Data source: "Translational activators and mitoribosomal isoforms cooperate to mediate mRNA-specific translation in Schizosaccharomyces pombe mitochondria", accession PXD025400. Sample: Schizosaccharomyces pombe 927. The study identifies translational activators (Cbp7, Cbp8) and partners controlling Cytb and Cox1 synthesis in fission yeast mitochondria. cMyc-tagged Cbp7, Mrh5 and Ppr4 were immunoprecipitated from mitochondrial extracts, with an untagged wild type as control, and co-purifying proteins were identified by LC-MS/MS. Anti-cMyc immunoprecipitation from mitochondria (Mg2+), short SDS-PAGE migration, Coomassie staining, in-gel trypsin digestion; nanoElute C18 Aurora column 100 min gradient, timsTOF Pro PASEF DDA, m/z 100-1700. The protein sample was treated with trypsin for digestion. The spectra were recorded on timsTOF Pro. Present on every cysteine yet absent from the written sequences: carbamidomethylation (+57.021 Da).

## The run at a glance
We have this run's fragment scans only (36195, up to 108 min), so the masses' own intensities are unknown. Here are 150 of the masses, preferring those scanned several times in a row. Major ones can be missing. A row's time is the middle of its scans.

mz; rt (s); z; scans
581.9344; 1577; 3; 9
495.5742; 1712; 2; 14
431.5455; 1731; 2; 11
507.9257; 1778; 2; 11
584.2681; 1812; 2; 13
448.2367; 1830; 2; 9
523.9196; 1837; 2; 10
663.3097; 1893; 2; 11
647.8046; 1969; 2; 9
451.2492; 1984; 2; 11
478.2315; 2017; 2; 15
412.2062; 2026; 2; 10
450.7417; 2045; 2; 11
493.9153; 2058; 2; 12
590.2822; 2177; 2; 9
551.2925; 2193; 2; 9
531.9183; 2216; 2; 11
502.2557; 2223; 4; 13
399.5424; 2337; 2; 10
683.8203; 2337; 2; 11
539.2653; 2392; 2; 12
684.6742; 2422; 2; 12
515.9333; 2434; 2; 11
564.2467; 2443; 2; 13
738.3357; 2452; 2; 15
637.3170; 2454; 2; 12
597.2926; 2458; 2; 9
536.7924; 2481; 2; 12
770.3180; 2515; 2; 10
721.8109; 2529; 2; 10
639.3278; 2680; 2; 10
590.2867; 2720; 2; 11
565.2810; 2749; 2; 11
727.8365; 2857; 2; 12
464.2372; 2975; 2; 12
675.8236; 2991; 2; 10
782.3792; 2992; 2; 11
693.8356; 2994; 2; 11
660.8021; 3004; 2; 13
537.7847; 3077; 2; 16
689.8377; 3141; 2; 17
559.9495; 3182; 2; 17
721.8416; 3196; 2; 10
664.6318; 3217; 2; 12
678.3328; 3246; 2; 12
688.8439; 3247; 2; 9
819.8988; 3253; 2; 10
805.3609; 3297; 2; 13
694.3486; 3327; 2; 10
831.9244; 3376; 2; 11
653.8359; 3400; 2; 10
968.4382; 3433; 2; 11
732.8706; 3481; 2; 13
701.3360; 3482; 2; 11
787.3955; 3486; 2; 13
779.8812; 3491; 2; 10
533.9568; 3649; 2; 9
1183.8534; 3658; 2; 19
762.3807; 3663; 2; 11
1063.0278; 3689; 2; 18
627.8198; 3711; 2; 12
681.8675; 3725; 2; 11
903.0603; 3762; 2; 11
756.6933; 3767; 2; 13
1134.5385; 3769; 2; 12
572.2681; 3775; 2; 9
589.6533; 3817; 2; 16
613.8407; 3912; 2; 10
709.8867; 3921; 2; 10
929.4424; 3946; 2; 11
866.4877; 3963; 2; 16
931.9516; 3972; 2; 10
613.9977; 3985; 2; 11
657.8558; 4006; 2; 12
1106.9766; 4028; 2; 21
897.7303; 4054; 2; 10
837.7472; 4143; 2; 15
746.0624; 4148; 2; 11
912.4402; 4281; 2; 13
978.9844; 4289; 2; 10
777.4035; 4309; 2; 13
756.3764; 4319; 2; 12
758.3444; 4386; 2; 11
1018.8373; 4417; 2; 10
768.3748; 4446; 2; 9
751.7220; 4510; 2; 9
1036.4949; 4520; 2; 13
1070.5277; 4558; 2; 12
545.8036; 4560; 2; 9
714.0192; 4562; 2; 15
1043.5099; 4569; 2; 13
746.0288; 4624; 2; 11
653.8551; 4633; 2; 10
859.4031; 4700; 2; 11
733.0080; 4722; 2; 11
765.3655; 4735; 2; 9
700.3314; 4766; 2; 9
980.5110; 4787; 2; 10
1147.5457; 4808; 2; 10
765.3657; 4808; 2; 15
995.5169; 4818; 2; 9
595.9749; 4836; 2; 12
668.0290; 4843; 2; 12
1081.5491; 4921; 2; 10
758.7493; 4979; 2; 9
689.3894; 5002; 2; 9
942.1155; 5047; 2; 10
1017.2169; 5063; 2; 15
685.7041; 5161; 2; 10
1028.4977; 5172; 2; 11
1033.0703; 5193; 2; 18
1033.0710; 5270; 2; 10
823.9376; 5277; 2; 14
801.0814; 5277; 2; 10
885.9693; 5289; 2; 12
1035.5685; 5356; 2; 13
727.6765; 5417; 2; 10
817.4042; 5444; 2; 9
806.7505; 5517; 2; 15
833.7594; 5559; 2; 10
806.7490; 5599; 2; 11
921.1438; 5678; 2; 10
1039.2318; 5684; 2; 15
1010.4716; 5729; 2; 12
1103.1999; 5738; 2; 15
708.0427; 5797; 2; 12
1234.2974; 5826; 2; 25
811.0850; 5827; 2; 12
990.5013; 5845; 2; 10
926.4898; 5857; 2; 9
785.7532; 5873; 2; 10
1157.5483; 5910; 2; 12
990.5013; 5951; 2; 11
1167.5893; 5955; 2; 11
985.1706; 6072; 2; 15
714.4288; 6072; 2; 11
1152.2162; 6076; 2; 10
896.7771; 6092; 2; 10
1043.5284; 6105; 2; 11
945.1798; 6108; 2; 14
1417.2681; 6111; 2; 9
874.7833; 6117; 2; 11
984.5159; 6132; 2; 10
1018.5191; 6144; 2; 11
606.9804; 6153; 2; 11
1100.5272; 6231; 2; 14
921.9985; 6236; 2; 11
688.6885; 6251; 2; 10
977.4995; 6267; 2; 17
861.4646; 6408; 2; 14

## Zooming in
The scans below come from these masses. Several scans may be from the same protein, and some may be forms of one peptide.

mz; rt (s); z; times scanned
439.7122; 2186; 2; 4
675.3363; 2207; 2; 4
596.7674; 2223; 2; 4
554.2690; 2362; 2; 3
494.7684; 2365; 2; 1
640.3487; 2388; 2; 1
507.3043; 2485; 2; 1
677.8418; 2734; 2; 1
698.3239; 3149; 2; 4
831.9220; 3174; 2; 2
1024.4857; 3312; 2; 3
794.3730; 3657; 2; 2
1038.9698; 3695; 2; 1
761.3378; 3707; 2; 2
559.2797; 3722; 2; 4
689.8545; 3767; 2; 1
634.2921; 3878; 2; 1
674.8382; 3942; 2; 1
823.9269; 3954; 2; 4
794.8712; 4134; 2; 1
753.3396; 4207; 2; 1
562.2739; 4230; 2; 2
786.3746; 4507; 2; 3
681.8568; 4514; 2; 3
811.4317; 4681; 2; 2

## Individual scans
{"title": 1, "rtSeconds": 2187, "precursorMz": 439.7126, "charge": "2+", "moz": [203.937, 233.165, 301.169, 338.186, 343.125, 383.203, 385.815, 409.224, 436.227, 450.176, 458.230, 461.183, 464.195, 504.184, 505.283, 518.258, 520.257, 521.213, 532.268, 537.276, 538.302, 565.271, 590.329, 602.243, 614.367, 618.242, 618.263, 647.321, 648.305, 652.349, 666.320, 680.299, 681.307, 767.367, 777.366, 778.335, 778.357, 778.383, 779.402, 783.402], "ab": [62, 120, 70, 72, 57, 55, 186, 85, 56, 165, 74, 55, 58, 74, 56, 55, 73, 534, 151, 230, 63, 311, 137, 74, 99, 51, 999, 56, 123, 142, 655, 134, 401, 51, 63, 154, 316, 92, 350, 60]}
Match: FIPACDR
ID confidence: tentative
Ions assigned: y5 618.263, y4 521.213, y3 450.176, a2 233.165, y4-NH3 504.184

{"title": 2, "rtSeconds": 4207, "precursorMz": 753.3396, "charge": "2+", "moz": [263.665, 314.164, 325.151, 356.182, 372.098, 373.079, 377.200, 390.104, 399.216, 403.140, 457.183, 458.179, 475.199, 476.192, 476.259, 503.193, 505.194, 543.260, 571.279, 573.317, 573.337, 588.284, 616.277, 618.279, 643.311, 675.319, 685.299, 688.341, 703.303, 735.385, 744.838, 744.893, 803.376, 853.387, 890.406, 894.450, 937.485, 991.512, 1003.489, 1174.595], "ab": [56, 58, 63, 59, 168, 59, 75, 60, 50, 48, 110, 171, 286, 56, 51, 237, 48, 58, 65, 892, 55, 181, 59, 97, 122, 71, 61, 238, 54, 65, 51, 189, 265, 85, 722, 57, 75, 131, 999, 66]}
Match: GCDGLLSDDPVMAR
ID confidence: firm
Ions assigned: y9 1003.489, y5 573.317, y8 890.406, a5 475.199, y7 803.376, y6 688.341, b5 503.193, a6 588.284, b4-H2O 372.098, y3 377.200, b7-H2O 685.299, b4 390.104, b6 616.277, b7 703.303, y4 476.259, precursor-NH3++ 744.838

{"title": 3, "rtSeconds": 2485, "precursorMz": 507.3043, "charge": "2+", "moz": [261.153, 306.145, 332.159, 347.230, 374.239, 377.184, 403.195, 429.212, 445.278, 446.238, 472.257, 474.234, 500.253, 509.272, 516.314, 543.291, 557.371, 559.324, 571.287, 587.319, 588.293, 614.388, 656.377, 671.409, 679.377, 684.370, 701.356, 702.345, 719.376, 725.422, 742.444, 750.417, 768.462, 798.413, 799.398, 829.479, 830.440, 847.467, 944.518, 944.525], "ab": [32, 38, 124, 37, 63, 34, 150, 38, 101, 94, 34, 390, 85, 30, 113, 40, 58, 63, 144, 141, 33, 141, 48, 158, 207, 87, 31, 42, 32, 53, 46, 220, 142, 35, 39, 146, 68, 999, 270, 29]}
Match: ALSQGPIVTK
ID confidence: good
Ions assigned: y8 829.479, y6 614.388, y5 557.371, y7-NH3 725.422, y7 742.444, y3 347.230
Probable co-eluting peptide: APPAYAAINK (2+), giving y3 374.239, y4 445.278, b5 500.253, y5 516.314, b6 571.287, y6 679.377, y7 750.417, y8 847.467, y9 944.518

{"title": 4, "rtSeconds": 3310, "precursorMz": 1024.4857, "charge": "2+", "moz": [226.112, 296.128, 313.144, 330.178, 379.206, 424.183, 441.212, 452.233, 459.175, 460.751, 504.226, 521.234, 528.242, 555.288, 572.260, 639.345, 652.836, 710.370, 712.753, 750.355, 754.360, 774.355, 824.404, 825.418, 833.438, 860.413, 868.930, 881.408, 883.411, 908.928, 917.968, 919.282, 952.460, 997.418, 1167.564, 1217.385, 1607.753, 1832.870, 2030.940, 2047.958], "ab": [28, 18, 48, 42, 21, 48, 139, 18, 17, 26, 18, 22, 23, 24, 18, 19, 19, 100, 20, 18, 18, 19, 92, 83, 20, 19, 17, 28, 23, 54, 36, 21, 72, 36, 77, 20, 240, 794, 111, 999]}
Match: TNPQPQSQSQQGGPSFGFR
ID confidence: good
Ions assigned: precursor 2047.958, y17 1832.870, y15 1607.753, b4 441.212, y6 710.370, y8 824.404, y11 1167.564, y9 952.460, b4-NH3 424.183, b8 881.408, internal PQSQS 528.242, b5-NH3 521.234, y3 379.206, y7-NH3 750.355, b3-NH3 296.128

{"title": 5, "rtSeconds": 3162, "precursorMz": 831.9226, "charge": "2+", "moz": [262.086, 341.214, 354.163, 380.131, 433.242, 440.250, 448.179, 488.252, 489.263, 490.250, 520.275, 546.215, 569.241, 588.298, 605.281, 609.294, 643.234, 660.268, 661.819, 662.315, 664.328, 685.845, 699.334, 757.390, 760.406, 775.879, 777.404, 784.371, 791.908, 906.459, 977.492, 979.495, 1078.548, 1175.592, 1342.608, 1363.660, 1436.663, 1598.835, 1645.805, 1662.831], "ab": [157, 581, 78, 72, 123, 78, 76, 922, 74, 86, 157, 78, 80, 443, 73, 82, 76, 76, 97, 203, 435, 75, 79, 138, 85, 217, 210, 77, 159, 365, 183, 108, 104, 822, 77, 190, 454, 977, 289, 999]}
Match: ILNM(+15.99)PTAELGSSASQK
ID confidence: firm
Ions assigned: precursor 1662.831, b4 488.252, y12 1175.592, b3 341.214, y14 1436.663, y12++ 588.298, y7 664.328, y9 906.459, y8 777.404, y10 977.492, internal NM(+15.99) 262.086, y5 520.275, b7 757.390, y4 433.242, y11 1078.548, y13++ 661.819

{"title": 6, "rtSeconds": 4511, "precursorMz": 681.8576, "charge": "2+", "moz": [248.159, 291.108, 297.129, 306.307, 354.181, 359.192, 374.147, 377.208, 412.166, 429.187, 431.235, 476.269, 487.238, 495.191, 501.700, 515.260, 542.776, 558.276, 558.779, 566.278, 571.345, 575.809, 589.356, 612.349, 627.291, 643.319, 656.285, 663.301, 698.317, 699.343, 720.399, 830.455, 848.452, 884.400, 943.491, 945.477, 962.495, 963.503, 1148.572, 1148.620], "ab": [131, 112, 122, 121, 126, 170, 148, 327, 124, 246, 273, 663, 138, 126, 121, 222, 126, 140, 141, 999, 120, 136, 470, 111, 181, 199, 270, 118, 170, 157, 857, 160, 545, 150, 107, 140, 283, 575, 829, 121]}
Match: TIWNQMLVETK
ID confidence: firm
Ions assigned: y9-NH3++ 566.278, y6 720.399, y9 1148.572, y4 476.269, y7 848.452, y5 589.356, y8 962.495, internal WNQ 429.187, b4 515.260, b5 643.319, y3-H2O 359.192, internal NQM 374.147, y8-NH3 945.477, y2 248.159, y5-H2O 571.345

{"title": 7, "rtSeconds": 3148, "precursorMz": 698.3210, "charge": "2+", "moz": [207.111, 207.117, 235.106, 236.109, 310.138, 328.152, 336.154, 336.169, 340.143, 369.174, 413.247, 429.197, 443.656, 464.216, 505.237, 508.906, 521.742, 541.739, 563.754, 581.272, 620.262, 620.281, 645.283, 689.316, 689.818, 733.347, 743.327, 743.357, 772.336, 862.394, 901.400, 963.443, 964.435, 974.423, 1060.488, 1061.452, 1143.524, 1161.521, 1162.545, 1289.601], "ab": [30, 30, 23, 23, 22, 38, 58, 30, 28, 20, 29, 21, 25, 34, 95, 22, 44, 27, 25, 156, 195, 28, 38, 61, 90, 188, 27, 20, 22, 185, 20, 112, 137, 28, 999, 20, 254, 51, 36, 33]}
Match: SFTPTEIDSENR
ID confidence: firm
Ions assigned: y9 1060.488, y10-H2O 1143.524, y5 620.262, y6 733.347, y7 862.394, y10++ 581.272, y8 963.443, y4 505.237, precursor-NH3++ 689.818, precursor-H2O++ 689.316, b3 336.154, y10 1161.521, y9-H2O++ 521.742, internal PTE 328.152, b6-H2O 645.283, a2 207.111, b2 235.106, internal PTE-H2O 310.138, internal TPTE 429.197

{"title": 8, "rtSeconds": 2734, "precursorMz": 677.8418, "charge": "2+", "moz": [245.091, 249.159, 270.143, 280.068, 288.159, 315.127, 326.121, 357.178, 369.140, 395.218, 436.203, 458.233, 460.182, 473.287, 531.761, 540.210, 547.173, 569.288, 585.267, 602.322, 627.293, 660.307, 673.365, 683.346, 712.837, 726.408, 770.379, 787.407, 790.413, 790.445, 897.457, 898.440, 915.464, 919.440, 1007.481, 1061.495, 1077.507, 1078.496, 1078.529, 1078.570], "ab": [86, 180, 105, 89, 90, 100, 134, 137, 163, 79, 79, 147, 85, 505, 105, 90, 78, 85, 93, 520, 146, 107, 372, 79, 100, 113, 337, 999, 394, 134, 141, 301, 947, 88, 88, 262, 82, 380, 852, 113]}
Match: YIYQNAEAVQR
ID confidence: firm
Ions assigned: y7 787.407, y8 915.464, y9 1078.529, y5 602.322, y4 473.287, y6 673.365, y7-NH3 770.379, y8-NH3 898.440, y9-NH3 1061.495, a2 249.159, y8++ 458.233, y8-H2O 897.457

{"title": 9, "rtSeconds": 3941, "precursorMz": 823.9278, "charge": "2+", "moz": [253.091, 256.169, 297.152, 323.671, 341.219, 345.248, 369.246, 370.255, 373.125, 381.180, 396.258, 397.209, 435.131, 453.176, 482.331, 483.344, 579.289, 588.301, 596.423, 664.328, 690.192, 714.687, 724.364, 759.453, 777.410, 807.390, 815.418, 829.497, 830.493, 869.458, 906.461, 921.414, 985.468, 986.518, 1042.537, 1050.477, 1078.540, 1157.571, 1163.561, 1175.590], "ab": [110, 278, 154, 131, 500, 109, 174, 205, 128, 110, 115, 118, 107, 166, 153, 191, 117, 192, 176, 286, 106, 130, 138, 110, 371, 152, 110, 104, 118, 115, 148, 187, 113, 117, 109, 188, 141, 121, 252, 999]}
Against scan 5, this peptide measures about 15.99 Da lighter. Recurring here: scan 5's b3, y7, y8, y9, y11, y12 and y12++.
Match: ILNMPTAELGSSASQK
ID confidence: good
Ions assigned: y12 1175.590, b3 341.219, y8 777.410, y7 664.328, y12++ 588.301, y9 906.461, y11 1078.540, b7-NH3 724.364, y12-H2O 1157.571, y12-H2O++ 579.289, precursor-NH3++ 815.418

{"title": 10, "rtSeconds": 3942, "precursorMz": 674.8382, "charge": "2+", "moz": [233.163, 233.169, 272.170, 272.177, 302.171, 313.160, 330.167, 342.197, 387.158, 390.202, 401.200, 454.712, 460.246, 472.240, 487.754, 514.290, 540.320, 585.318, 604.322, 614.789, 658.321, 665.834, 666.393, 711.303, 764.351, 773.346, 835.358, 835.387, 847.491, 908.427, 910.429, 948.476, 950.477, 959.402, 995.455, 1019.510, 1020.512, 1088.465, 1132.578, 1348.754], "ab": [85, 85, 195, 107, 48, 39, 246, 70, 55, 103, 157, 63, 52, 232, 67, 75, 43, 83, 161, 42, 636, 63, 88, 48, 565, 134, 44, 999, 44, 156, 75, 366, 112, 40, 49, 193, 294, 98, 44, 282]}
Match: TDIALACGFQPR
ID confidence: firm
Ions assigned: y7 835.387, y6 764.351, y8 948.476, b3 330.167, y2 272.170, y9 1019.510, y5 604.322, b4 401.200, b6 585.318, b5 514.290, precursor-H2O++ 665.834, a3 302.171, y10 1132.578

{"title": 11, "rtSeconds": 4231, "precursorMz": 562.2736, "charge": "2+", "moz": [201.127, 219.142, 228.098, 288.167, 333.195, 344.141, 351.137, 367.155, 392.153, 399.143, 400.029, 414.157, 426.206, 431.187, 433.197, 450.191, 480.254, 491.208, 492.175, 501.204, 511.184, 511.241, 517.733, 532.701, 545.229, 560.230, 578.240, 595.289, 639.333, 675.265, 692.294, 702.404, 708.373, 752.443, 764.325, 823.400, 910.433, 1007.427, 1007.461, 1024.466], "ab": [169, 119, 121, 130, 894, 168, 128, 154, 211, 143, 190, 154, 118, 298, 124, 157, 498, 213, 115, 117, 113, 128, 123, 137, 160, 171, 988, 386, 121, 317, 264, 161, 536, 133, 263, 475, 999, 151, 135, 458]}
Match: VNSDLDFWK
ID confidence: firm
Ions assigned: y7 910.433, y2 333.195, y5 708.373, y6 823.400, y8 1024.466, y4 595.289

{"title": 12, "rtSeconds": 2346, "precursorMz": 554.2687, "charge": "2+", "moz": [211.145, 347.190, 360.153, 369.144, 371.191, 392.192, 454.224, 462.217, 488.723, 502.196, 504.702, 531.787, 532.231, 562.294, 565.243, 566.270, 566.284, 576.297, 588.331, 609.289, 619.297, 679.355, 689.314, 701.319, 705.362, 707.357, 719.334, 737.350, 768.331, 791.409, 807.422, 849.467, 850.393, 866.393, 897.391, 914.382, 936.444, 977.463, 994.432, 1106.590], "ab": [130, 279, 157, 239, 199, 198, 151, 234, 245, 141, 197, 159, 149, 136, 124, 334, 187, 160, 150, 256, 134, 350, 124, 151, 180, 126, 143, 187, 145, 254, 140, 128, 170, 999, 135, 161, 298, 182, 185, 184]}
Match: LQEQFDAEK
ID confidence: firm
Ions assigned: y7 866.393, y3 347.190, y5 609.289, y8-H2O++ 488.723, y4 462.217, b3 371.191, y6 737.350, y8 994.432, y6-H2O 719.334

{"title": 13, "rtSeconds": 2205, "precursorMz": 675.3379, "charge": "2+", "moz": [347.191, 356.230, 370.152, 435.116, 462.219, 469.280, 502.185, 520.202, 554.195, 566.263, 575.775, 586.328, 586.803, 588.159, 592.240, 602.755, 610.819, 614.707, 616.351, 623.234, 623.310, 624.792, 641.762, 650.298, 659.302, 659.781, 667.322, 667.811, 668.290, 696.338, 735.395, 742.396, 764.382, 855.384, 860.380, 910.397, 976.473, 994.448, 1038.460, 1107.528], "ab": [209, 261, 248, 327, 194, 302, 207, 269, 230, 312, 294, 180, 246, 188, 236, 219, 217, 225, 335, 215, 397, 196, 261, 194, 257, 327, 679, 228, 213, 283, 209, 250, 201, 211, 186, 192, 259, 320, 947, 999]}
Against scan 12, this peptide measures about 242.14 Da heavier. Recurring here: scan 12's y3, y4 and y8.
Match: NKLQEQFDAEK
ID confidence: good
Ions assigned: y9 1107.528, y8 994.448, b3 356.230, y3 347.191, y4 462.219

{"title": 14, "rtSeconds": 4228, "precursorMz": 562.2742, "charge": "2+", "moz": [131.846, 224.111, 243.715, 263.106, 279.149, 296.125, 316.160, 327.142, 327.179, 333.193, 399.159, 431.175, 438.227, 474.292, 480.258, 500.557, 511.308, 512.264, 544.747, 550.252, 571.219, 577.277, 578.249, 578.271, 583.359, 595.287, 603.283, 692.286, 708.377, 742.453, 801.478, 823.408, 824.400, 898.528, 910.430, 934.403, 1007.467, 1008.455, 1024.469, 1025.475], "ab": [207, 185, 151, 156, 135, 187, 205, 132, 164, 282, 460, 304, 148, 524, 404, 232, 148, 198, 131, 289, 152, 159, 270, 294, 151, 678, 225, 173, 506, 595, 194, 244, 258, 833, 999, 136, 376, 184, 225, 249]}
Same precursor as scan 11 and at about the same time. The peaks in common include scan 11's y2, y4, y5, y6, y7 and y8.
Match: VNSDLDFWK
ID confidence: firm
Ions assigned: y7 910.430, y4 595.287, y5 708.377, y3 480.258, internal SDLD 431.175, y4-NH3 578.271, y2 333.193, y8 13C 1025.475, y6 823.408, y8 1024.469, y2-NH3 316.160, y4-H2O 577.277

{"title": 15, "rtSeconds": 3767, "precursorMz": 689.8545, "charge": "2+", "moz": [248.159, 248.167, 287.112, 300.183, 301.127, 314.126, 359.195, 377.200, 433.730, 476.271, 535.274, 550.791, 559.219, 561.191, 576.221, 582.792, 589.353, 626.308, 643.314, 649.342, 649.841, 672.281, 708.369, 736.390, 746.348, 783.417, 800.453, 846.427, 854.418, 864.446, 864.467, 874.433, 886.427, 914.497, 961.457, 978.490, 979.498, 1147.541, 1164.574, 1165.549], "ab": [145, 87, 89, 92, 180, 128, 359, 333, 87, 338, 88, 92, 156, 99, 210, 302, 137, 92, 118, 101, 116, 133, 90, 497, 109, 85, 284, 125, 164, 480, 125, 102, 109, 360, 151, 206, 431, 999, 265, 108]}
Compared with scan 6, the neutral mass is about 15.99 Da heavier. Shared peaks include that scan's b5, y2, y4 and y5. Shifted by that mass: that scan's y6 to 736.390, y7 to 864.446, y8 to 978.490, y9 to 1164.574.
Match: TIWNQM(+15.99)LVETK
ID confidence: firm
Ions assigned: y9-NH3 1147.541, y6 736.390, y7 864.446, y8-CH4SO 914.497, y3-H2O 359.195, y4 476.271, y3 377.200, y9++ 582.792, y7-CH4SO 800.453, y9 1164.574, internal WNQM(+15.99) 576.221, y8 978.490, internal WN 301.127, y8-NH3 961.457, y2 248.159, y5 589.353, y7-H2O 846.427, b5 643.314, y9-CH4SO++ 550.791

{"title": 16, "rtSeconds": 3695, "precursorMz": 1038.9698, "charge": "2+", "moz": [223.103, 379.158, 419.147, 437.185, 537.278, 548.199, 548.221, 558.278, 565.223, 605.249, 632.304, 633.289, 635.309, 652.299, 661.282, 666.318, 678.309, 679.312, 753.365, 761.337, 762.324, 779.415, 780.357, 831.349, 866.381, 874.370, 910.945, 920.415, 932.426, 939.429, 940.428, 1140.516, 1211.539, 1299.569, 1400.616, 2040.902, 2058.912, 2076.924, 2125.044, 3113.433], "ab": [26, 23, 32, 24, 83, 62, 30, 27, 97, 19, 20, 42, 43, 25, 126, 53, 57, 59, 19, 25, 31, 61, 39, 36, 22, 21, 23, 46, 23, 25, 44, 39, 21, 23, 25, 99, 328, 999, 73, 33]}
Match: QSYGEITSASNCLEYQAR
ID confidence: firm
Ions assigned: precursor 2076.924, b6-NH3 661.282, b5 565.223, y4 537.278, b5-NH3 548.199, y6 779.415, b6 678.309, y5 666.318, b9-NH3 920.415, y9 1140.516, b7-NH3 762.324, b7-H2O 761.337, y7 939.429, b3 379.158, b8 866.381, y10 1211.539

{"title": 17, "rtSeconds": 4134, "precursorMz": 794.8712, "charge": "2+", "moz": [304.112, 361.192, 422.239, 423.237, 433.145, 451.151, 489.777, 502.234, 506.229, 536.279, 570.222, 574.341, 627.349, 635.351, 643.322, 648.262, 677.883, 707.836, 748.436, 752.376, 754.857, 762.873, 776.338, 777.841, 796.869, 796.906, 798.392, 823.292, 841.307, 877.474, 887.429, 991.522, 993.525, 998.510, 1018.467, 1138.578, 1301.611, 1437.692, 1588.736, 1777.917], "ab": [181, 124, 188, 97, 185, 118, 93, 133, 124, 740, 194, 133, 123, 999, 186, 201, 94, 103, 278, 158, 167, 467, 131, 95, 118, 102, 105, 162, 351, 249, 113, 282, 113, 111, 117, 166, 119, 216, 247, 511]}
Match: SSEM(+15.99)FNEIVNFQK
ID confidence: firm
Ions assigned: y5 635.351, y4 536.279, precursor-CH4SO++ 762.873, b7 841.307, y8 991.522, y6 748.436, y7 877.474, precursor 1588.736, y12-CH4SO 1437.692, b6-CH4SO 648.262, y3 422.239, y10++ 643.322, b4-H2O 433.145, b3 304.112, y9 1138.578, b7-H2O 823.292, b4 451.151, y11++ 707.836

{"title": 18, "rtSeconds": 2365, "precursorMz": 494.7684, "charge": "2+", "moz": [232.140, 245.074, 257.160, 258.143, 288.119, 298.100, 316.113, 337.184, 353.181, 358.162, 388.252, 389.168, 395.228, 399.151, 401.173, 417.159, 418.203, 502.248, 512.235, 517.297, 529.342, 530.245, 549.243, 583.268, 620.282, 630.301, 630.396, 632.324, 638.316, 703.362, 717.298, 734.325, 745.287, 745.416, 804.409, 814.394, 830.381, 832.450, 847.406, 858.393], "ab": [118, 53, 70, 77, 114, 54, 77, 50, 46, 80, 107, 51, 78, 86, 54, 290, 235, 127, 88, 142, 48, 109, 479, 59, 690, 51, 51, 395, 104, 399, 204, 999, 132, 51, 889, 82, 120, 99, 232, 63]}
Match: ALTADEIQK
ID confidence: firm
Ions assigned: y7 804.409, y6 703.362, y5 632.324, internal TADE 417.159, y4 517.297, internal TAD 288.119, y3 388.252, internal DEI 358.162, y2-NH3 258.143, internal ADE 316.113, y2-H2O 257.160, b6-H2O 583.268
Probable co-eluting peptide: AALNAMADGR (2+), giving y2 232.140, y4 418.203, y5 549.243, y6 620.282, y7 734.325, y8 847.406

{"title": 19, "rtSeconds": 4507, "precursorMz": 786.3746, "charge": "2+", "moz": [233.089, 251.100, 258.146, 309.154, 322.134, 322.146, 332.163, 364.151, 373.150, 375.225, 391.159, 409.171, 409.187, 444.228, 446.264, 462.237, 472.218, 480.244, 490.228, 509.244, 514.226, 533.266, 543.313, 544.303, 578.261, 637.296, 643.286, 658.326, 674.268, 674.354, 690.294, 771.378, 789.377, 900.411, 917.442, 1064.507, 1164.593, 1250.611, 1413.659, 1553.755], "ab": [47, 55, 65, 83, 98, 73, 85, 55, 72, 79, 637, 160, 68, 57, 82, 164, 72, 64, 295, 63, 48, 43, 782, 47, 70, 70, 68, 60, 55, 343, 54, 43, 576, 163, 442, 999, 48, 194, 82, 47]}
Match: SAYSVFQDMPAVEK
ID confidence: firm
Ions assigned: y9 1064.507, y5 543.313, b4-H2O 391.159, y7 789.377, y8 917.442, y6 674.354, b5-H2O 490.228, y11 1250.611, internal SVFQ 462.237, y8-NH3 900.411, b4 409.171, b3 322.134, y4 446.264, y12 1413.659, y3 375.225, b6-H2O 637.296, y2-H2O 258.146, internal YS 251.100, y7-H2O 771.378

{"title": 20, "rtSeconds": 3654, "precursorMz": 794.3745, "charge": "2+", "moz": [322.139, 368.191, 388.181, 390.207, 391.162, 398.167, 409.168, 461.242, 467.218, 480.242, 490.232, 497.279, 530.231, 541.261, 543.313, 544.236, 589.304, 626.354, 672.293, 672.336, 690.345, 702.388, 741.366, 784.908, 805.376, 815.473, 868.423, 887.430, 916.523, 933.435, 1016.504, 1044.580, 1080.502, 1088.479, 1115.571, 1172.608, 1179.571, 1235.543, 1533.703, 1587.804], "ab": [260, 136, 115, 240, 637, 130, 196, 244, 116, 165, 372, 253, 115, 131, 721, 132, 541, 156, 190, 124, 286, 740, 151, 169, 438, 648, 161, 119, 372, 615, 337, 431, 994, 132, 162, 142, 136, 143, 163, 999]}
Compared with scan 19, the neutral mass is about 16.00 Da heavier. Shared peaks include that scan's b3, b4 and y5. Shifted by that mass: scan 19's y6 to 690.345, y7 to 805.376, y8 to 933.435, y9 to 1080.502.
Match: SAYSVFQDM(+15.99)PAVEK
ID confidence: firm
Ions assigned: y9 1080.502, y5 543.313, b4-H2O 391.162, y8 933.435, y7 805.376, b5-H2O 490.232, y9-CH4SO 1016.504, y6 690.345, b3 322.139, b4 409.168, y10-CH4SO 1115.571, y6-CH4SO 626.354, y10 1179.571, y6-H2O 672.336, y8++ 467.218

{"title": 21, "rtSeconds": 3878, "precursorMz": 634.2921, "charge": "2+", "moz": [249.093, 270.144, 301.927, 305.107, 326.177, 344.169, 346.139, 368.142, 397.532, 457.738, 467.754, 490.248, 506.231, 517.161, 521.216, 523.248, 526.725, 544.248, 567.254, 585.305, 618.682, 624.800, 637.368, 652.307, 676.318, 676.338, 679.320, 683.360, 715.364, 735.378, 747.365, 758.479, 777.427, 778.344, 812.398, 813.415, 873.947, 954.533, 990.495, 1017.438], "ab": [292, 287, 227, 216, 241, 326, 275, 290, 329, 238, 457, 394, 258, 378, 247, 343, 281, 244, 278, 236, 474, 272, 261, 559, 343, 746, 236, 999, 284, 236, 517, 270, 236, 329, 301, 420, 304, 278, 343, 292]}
Match: YDIEAWM(+15.99)PAR
ID confidence: good
Ions assigned: y6 747.365, y4 490.248, y5 676.318, b6 778.344, y9-NH3++ 544.248

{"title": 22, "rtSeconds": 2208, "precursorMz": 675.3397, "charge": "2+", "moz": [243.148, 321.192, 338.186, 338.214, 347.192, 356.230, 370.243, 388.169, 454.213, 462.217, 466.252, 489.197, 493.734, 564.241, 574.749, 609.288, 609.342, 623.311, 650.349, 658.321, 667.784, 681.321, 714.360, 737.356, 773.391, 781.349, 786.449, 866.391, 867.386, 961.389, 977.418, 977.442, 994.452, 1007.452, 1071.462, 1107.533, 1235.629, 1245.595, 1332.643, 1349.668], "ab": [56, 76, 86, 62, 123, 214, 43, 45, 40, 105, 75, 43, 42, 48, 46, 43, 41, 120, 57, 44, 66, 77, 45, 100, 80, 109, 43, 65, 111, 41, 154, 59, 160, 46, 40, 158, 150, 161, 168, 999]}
Same precursor as scan 13 and at about the same time. The peaks in common include that scan's b3, y3, y4, y8 and y9.
Match: NKLQEQFDAEK
ID confidence: firm
Ions assigned: precursor 1349.668, b3 356.230, y8 994.452, y9 1107.533, y8-NH3 977.418, y10 1235.629, y3 347.192, y4 462.217, y6 737.356, y7 866.391, b2 243.148, internal KLQ 370.243, y5 609.288, b8-NH3++ 493.734

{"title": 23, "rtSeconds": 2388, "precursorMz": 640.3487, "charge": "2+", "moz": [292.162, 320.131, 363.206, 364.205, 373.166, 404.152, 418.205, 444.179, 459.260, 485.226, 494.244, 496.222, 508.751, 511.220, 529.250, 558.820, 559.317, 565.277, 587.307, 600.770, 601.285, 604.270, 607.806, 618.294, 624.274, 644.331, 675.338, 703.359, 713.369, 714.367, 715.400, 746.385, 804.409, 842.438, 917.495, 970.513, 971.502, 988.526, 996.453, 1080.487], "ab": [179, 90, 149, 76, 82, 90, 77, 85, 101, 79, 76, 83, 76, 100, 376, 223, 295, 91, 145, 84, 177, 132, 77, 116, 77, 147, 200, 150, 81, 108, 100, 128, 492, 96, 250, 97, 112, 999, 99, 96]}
Match: YKALTADEIQK
ID confidence: firm
Ions assigned: y9 988.526, y7 804.409, b5-H2O 559.317, y8 917.495, y10++ 558.820, b2 292.162, y6 703.359, b3 363.206, b7-NH3 746.385, y9-NH3 971.502, b4-NH3 459.260, y9-H2O 970.513

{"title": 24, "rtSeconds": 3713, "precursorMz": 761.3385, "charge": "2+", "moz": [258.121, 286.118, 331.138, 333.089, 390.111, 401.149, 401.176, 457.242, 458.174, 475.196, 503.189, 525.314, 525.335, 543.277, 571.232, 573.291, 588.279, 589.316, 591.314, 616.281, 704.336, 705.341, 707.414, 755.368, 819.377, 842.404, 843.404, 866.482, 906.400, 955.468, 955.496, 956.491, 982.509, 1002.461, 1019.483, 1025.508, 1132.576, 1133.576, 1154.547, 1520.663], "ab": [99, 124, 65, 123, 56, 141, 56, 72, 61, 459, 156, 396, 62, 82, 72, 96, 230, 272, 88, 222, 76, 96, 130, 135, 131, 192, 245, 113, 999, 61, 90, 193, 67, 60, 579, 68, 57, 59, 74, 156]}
Compared with scan 2, the neutral mass is about 16.00 Da heavier. Shared peaks include scan 2's b4, b5 and b6. Moved by the same mass: that scan's y5 to 589.316, y6 to 704.336, y7 to 819.377, y8 to 906.400, y9 to 1019.483.
Match: GCDGLLSDDPVM(+15.99)AR
ID confidence: firm
Ions assigned: y8 906.400, y9 1019.483, y5-CH4SO 525.314, y5 589.316, b6 616.281, y8-CH4SO 842.404, b5 503.189, y7-CH4SO 755.368, y7 819.377, b3 333.089, y9-CH4SO 955.496, y6 704.336, y9-NH3 1002.461, y10 13C 1133.576, y10 1132.576, b4 390.111, y7-H2O++ 401.176

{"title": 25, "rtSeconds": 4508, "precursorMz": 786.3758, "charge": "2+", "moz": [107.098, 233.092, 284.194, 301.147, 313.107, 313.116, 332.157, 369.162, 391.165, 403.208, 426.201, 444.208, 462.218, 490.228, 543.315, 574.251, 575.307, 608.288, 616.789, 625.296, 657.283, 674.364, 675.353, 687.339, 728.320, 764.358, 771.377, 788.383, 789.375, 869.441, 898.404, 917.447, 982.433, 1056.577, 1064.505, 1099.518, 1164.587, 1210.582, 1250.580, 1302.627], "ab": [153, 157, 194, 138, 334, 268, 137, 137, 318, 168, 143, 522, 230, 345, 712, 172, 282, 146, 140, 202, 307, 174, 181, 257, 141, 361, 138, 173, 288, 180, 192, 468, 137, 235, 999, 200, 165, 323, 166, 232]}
Same precursor as scan 19 and at about the same time. Recurring here: that scan's y5, y6, y7, y8 and y9.
Match: SAYSVFQDMPAVEK
ID confidence: good
Ions assigned: y9 1064.505, y5 543.315, y8 917.447, b5-H2O 490.228, b4-H2O 391.165, y7 789.375, b8 898.404, y6 674.364, y7-H2O 771.377

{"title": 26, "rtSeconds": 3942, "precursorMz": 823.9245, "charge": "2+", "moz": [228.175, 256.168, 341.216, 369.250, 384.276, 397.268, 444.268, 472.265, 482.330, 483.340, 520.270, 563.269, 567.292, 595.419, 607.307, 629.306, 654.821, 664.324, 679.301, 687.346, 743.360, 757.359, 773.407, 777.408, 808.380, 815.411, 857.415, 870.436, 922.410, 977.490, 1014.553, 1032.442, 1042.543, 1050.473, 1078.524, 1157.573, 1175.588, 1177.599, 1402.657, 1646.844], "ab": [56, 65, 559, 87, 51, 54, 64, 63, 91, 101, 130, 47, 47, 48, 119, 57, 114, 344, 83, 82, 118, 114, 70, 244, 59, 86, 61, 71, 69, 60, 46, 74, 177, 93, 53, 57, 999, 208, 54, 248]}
The same precursor as scan 9 and at about the same time. Shared peaks include that scan's b3, y7, y8, y11 and y12.
Match: ILNMPTAELGSSASQK
ID confidence: firm
Ions assigned: y12 1175.588, b3 341.216, y7 664.324, precursor 1646.844, y8 777.408, y5 520.270, y6 607.307, precursor-NH3++ 815.411, b8 870.436, b4 472.265, y10 977.490, y12-H2O 1157.573, y14-H2O 1402.657, y11 1078.524

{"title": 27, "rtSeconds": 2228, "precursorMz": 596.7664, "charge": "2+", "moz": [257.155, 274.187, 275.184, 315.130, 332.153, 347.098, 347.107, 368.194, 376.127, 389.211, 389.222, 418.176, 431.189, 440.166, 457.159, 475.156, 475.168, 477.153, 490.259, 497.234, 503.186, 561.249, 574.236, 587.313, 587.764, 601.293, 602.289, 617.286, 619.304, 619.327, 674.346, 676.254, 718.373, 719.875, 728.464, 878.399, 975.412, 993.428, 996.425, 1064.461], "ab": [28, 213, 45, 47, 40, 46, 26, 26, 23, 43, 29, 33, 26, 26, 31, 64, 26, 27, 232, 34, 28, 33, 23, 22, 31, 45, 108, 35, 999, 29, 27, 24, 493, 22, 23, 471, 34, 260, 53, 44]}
Match: AGADCVETDVR
ID confidence: firm
Ions assigned: y5 619.304, y6 718.373, y7 878.399, y8 993.428, y4 490.259, y2 274.187, y5-NH3 602.289, b5 475.156, b4 315.130, internal ADC 347.098, y5-H2O 601.293, y9 1064.461, y3 389.211, y8-H2O 975.412, y10++ 561.249, precursor-H2O++ 587.764, y7-NH3++ 431.189, b6 574.236

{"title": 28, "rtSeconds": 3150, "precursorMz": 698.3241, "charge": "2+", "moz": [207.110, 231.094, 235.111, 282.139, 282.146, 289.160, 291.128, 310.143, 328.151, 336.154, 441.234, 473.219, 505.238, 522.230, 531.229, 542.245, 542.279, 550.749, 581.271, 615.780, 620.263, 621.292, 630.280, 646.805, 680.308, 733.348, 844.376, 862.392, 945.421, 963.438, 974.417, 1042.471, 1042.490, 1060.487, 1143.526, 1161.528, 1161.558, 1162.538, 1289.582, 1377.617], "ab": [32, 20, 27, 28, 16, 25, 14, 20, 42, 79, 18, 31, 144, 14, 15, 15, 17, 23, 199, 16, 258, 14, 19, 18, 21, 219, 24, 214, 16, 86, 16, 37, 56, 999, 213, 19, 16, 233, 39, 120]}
Same precursor as scan 7 and at about the same time. Recurring here: that scan's y4, y5, y6, y7, y8, y9, y10 and y10++.
Match: SFTPTEIDSENR
ID confidence: firm
Ions assigned: y9 1060.487, y5 620.263, y6 733.348, y7 862.392, y10-H2O 1143.526, y10++ 581.271, y4 505.238, y8 963.438, b3 336.154, internal PTE 328.151, y9-H2O 1042.471, a2 207.110, y8-H2O++ 473.219, b2 235.111, y2 289.160, y7-H2O 844.376, y10 1161.528, internal PTEI 441.234, y8-H2O 945.421, y9-NH3++ 522.230

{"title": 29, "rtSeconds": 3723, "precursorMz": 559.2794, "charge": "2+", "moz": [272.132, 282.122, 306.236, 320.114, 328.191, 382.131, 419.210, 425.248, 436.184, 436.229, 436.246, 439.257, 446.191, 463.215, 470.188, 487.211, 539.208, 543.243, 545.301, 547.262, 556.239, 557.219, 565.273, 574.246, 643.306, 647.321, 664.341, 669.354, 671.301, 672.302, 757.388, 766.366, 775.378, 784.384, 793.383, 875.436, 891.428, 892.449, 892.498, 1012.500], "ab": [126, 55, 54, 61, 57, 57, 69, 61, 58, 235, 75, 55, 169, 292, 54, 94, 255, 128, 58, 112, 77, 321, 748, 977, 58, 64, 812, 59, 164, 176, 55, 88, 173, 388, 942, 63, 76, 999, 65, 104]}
Match: none found

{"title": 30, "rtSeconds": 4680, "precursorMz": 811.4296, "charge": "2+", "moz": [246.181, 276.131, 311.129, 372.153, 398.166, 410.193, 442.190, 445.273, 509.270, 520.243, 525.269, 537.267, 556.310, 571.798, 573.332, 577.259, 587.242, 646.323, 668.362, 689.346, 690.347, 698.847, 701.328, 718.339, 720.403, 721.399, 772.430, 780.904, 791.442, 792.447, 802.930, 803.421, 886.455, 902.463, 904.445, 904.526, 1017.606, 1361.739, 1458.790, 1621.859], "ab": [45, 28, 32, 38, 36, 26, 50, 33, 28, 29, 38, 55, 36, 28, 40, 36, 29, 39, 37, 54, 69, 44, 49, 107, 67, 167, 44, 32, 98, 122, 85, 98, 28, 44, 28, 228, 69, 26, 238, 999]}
Match: YPENTILAFQQAVK
ID confidence: firm
Ions assigned: precursor 1621.859, y13 1458.790, y8 904.526, b6 718.339, y7 791.442, a6 690.347, y9 1017.606, y6 720.403, internal PENT 442.190, y2 246.181, b8 902.463, y5 573.332, b3-H2O 372.153, internal PENTIL 668.362, y5-NH3 556.310, y4 445.273, b5-H2O 587.242, y12 1361.739

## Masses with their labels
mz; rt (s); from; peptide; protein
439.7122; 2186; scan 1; FIPACDR (uncertain); SPAC4D7.02c, if the peptide is right
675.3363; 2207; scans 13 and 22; NKLQEQFDAEK; cmb1
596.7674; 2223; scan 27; AGADCVETDVR; SPAC4D7.02c
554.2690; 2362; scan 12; LQEQFDAEK; cmb1
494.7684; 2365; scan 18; ALTADEIQK; cmb1
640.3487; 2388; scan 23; YKALTADEIQK; cmb1
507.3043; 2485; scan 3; ALSQGPIVTK; SPAC4D7.02c
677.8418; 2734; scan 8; YIYQNAEAVQR; dia4
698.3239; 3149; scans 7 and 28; SFTPTEIDSENR; cmb1
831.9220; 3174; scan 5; ILNM(+15.99)PTAELGSSASQK; dia4
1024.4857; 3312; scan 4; TNPQPQSQSQQGGPSFGFR; SPCC63.13
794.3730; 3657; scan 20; SAYSVFQDM(+15.99)PAVEK; SPCC63.13
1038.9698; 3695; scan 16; QSYGEITSASNCLEYQAR; dia4
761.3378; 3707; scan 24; GCDGLLSDDPVM(+15.99)AR; SPAC4D7.02c
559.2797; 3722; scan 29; unassigned; -
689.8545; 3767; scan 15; TIWNQM(+15.99)LVETK; cmb1
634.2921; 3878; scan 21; YDIEAWM(+15.99)PAR; dia4
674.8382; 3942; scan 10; TDIALACGFQPR; dia4
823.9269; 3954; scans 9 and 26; ILNMPTAELGSSASQK; dia4
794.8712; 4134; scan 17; SSEM(+15.99)FNEIVNFQK; dia4
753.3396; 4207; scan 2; GCDGLLSDDPVMAR; SPAC4D7.02c
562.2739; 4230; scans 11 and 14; VNSDLDFWK; SPAC4D7.02c
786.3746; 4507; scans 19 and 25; SAYSVFQDMPAVEK; SPCC63.13
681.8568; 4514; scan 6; TIWNQMLVETK; cmb1
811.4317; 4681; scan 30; YPENTILAFQQAVK; SPAC4D7.02c

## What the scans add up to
- Scans 2, 3, 11, 14, 24, 27 and 30: 5 peptides of Phosphatidylglycerol phospholipase C (SPAC4D7.02c, O14169). These scans cover residues 44-68, 156-164 and 256-279 of its 311 residues. Scan 1 may belong here too.
- Scans 4, 19, 20 and 25: 2 peptides of Uncharacterized J domain-containing protein C63.13 (SPCC63.13, Q9Y7T9). These scans cover residues 86-104 and 174-187 of its 208 residues.
- Scans 5, 8, 9, 10, 16, 17, 21 and 26: 6 peptides of Serine--tRNA ligase, mitochondrial (dia4, Q9UTB2). These scans cover residues 54-64, 248-259, 350-362 and 374-417 of its 479 residues.
- Scans 6, 7, 12, 13, 15, 18, 22, 23 and 28: 6 peptides of Cytosine-containing mismatch-binding protein 1 (cmb1, Q10241). These scans cover residues 32-42, 58-68, 71-81 and 90-101 of its 199 residues.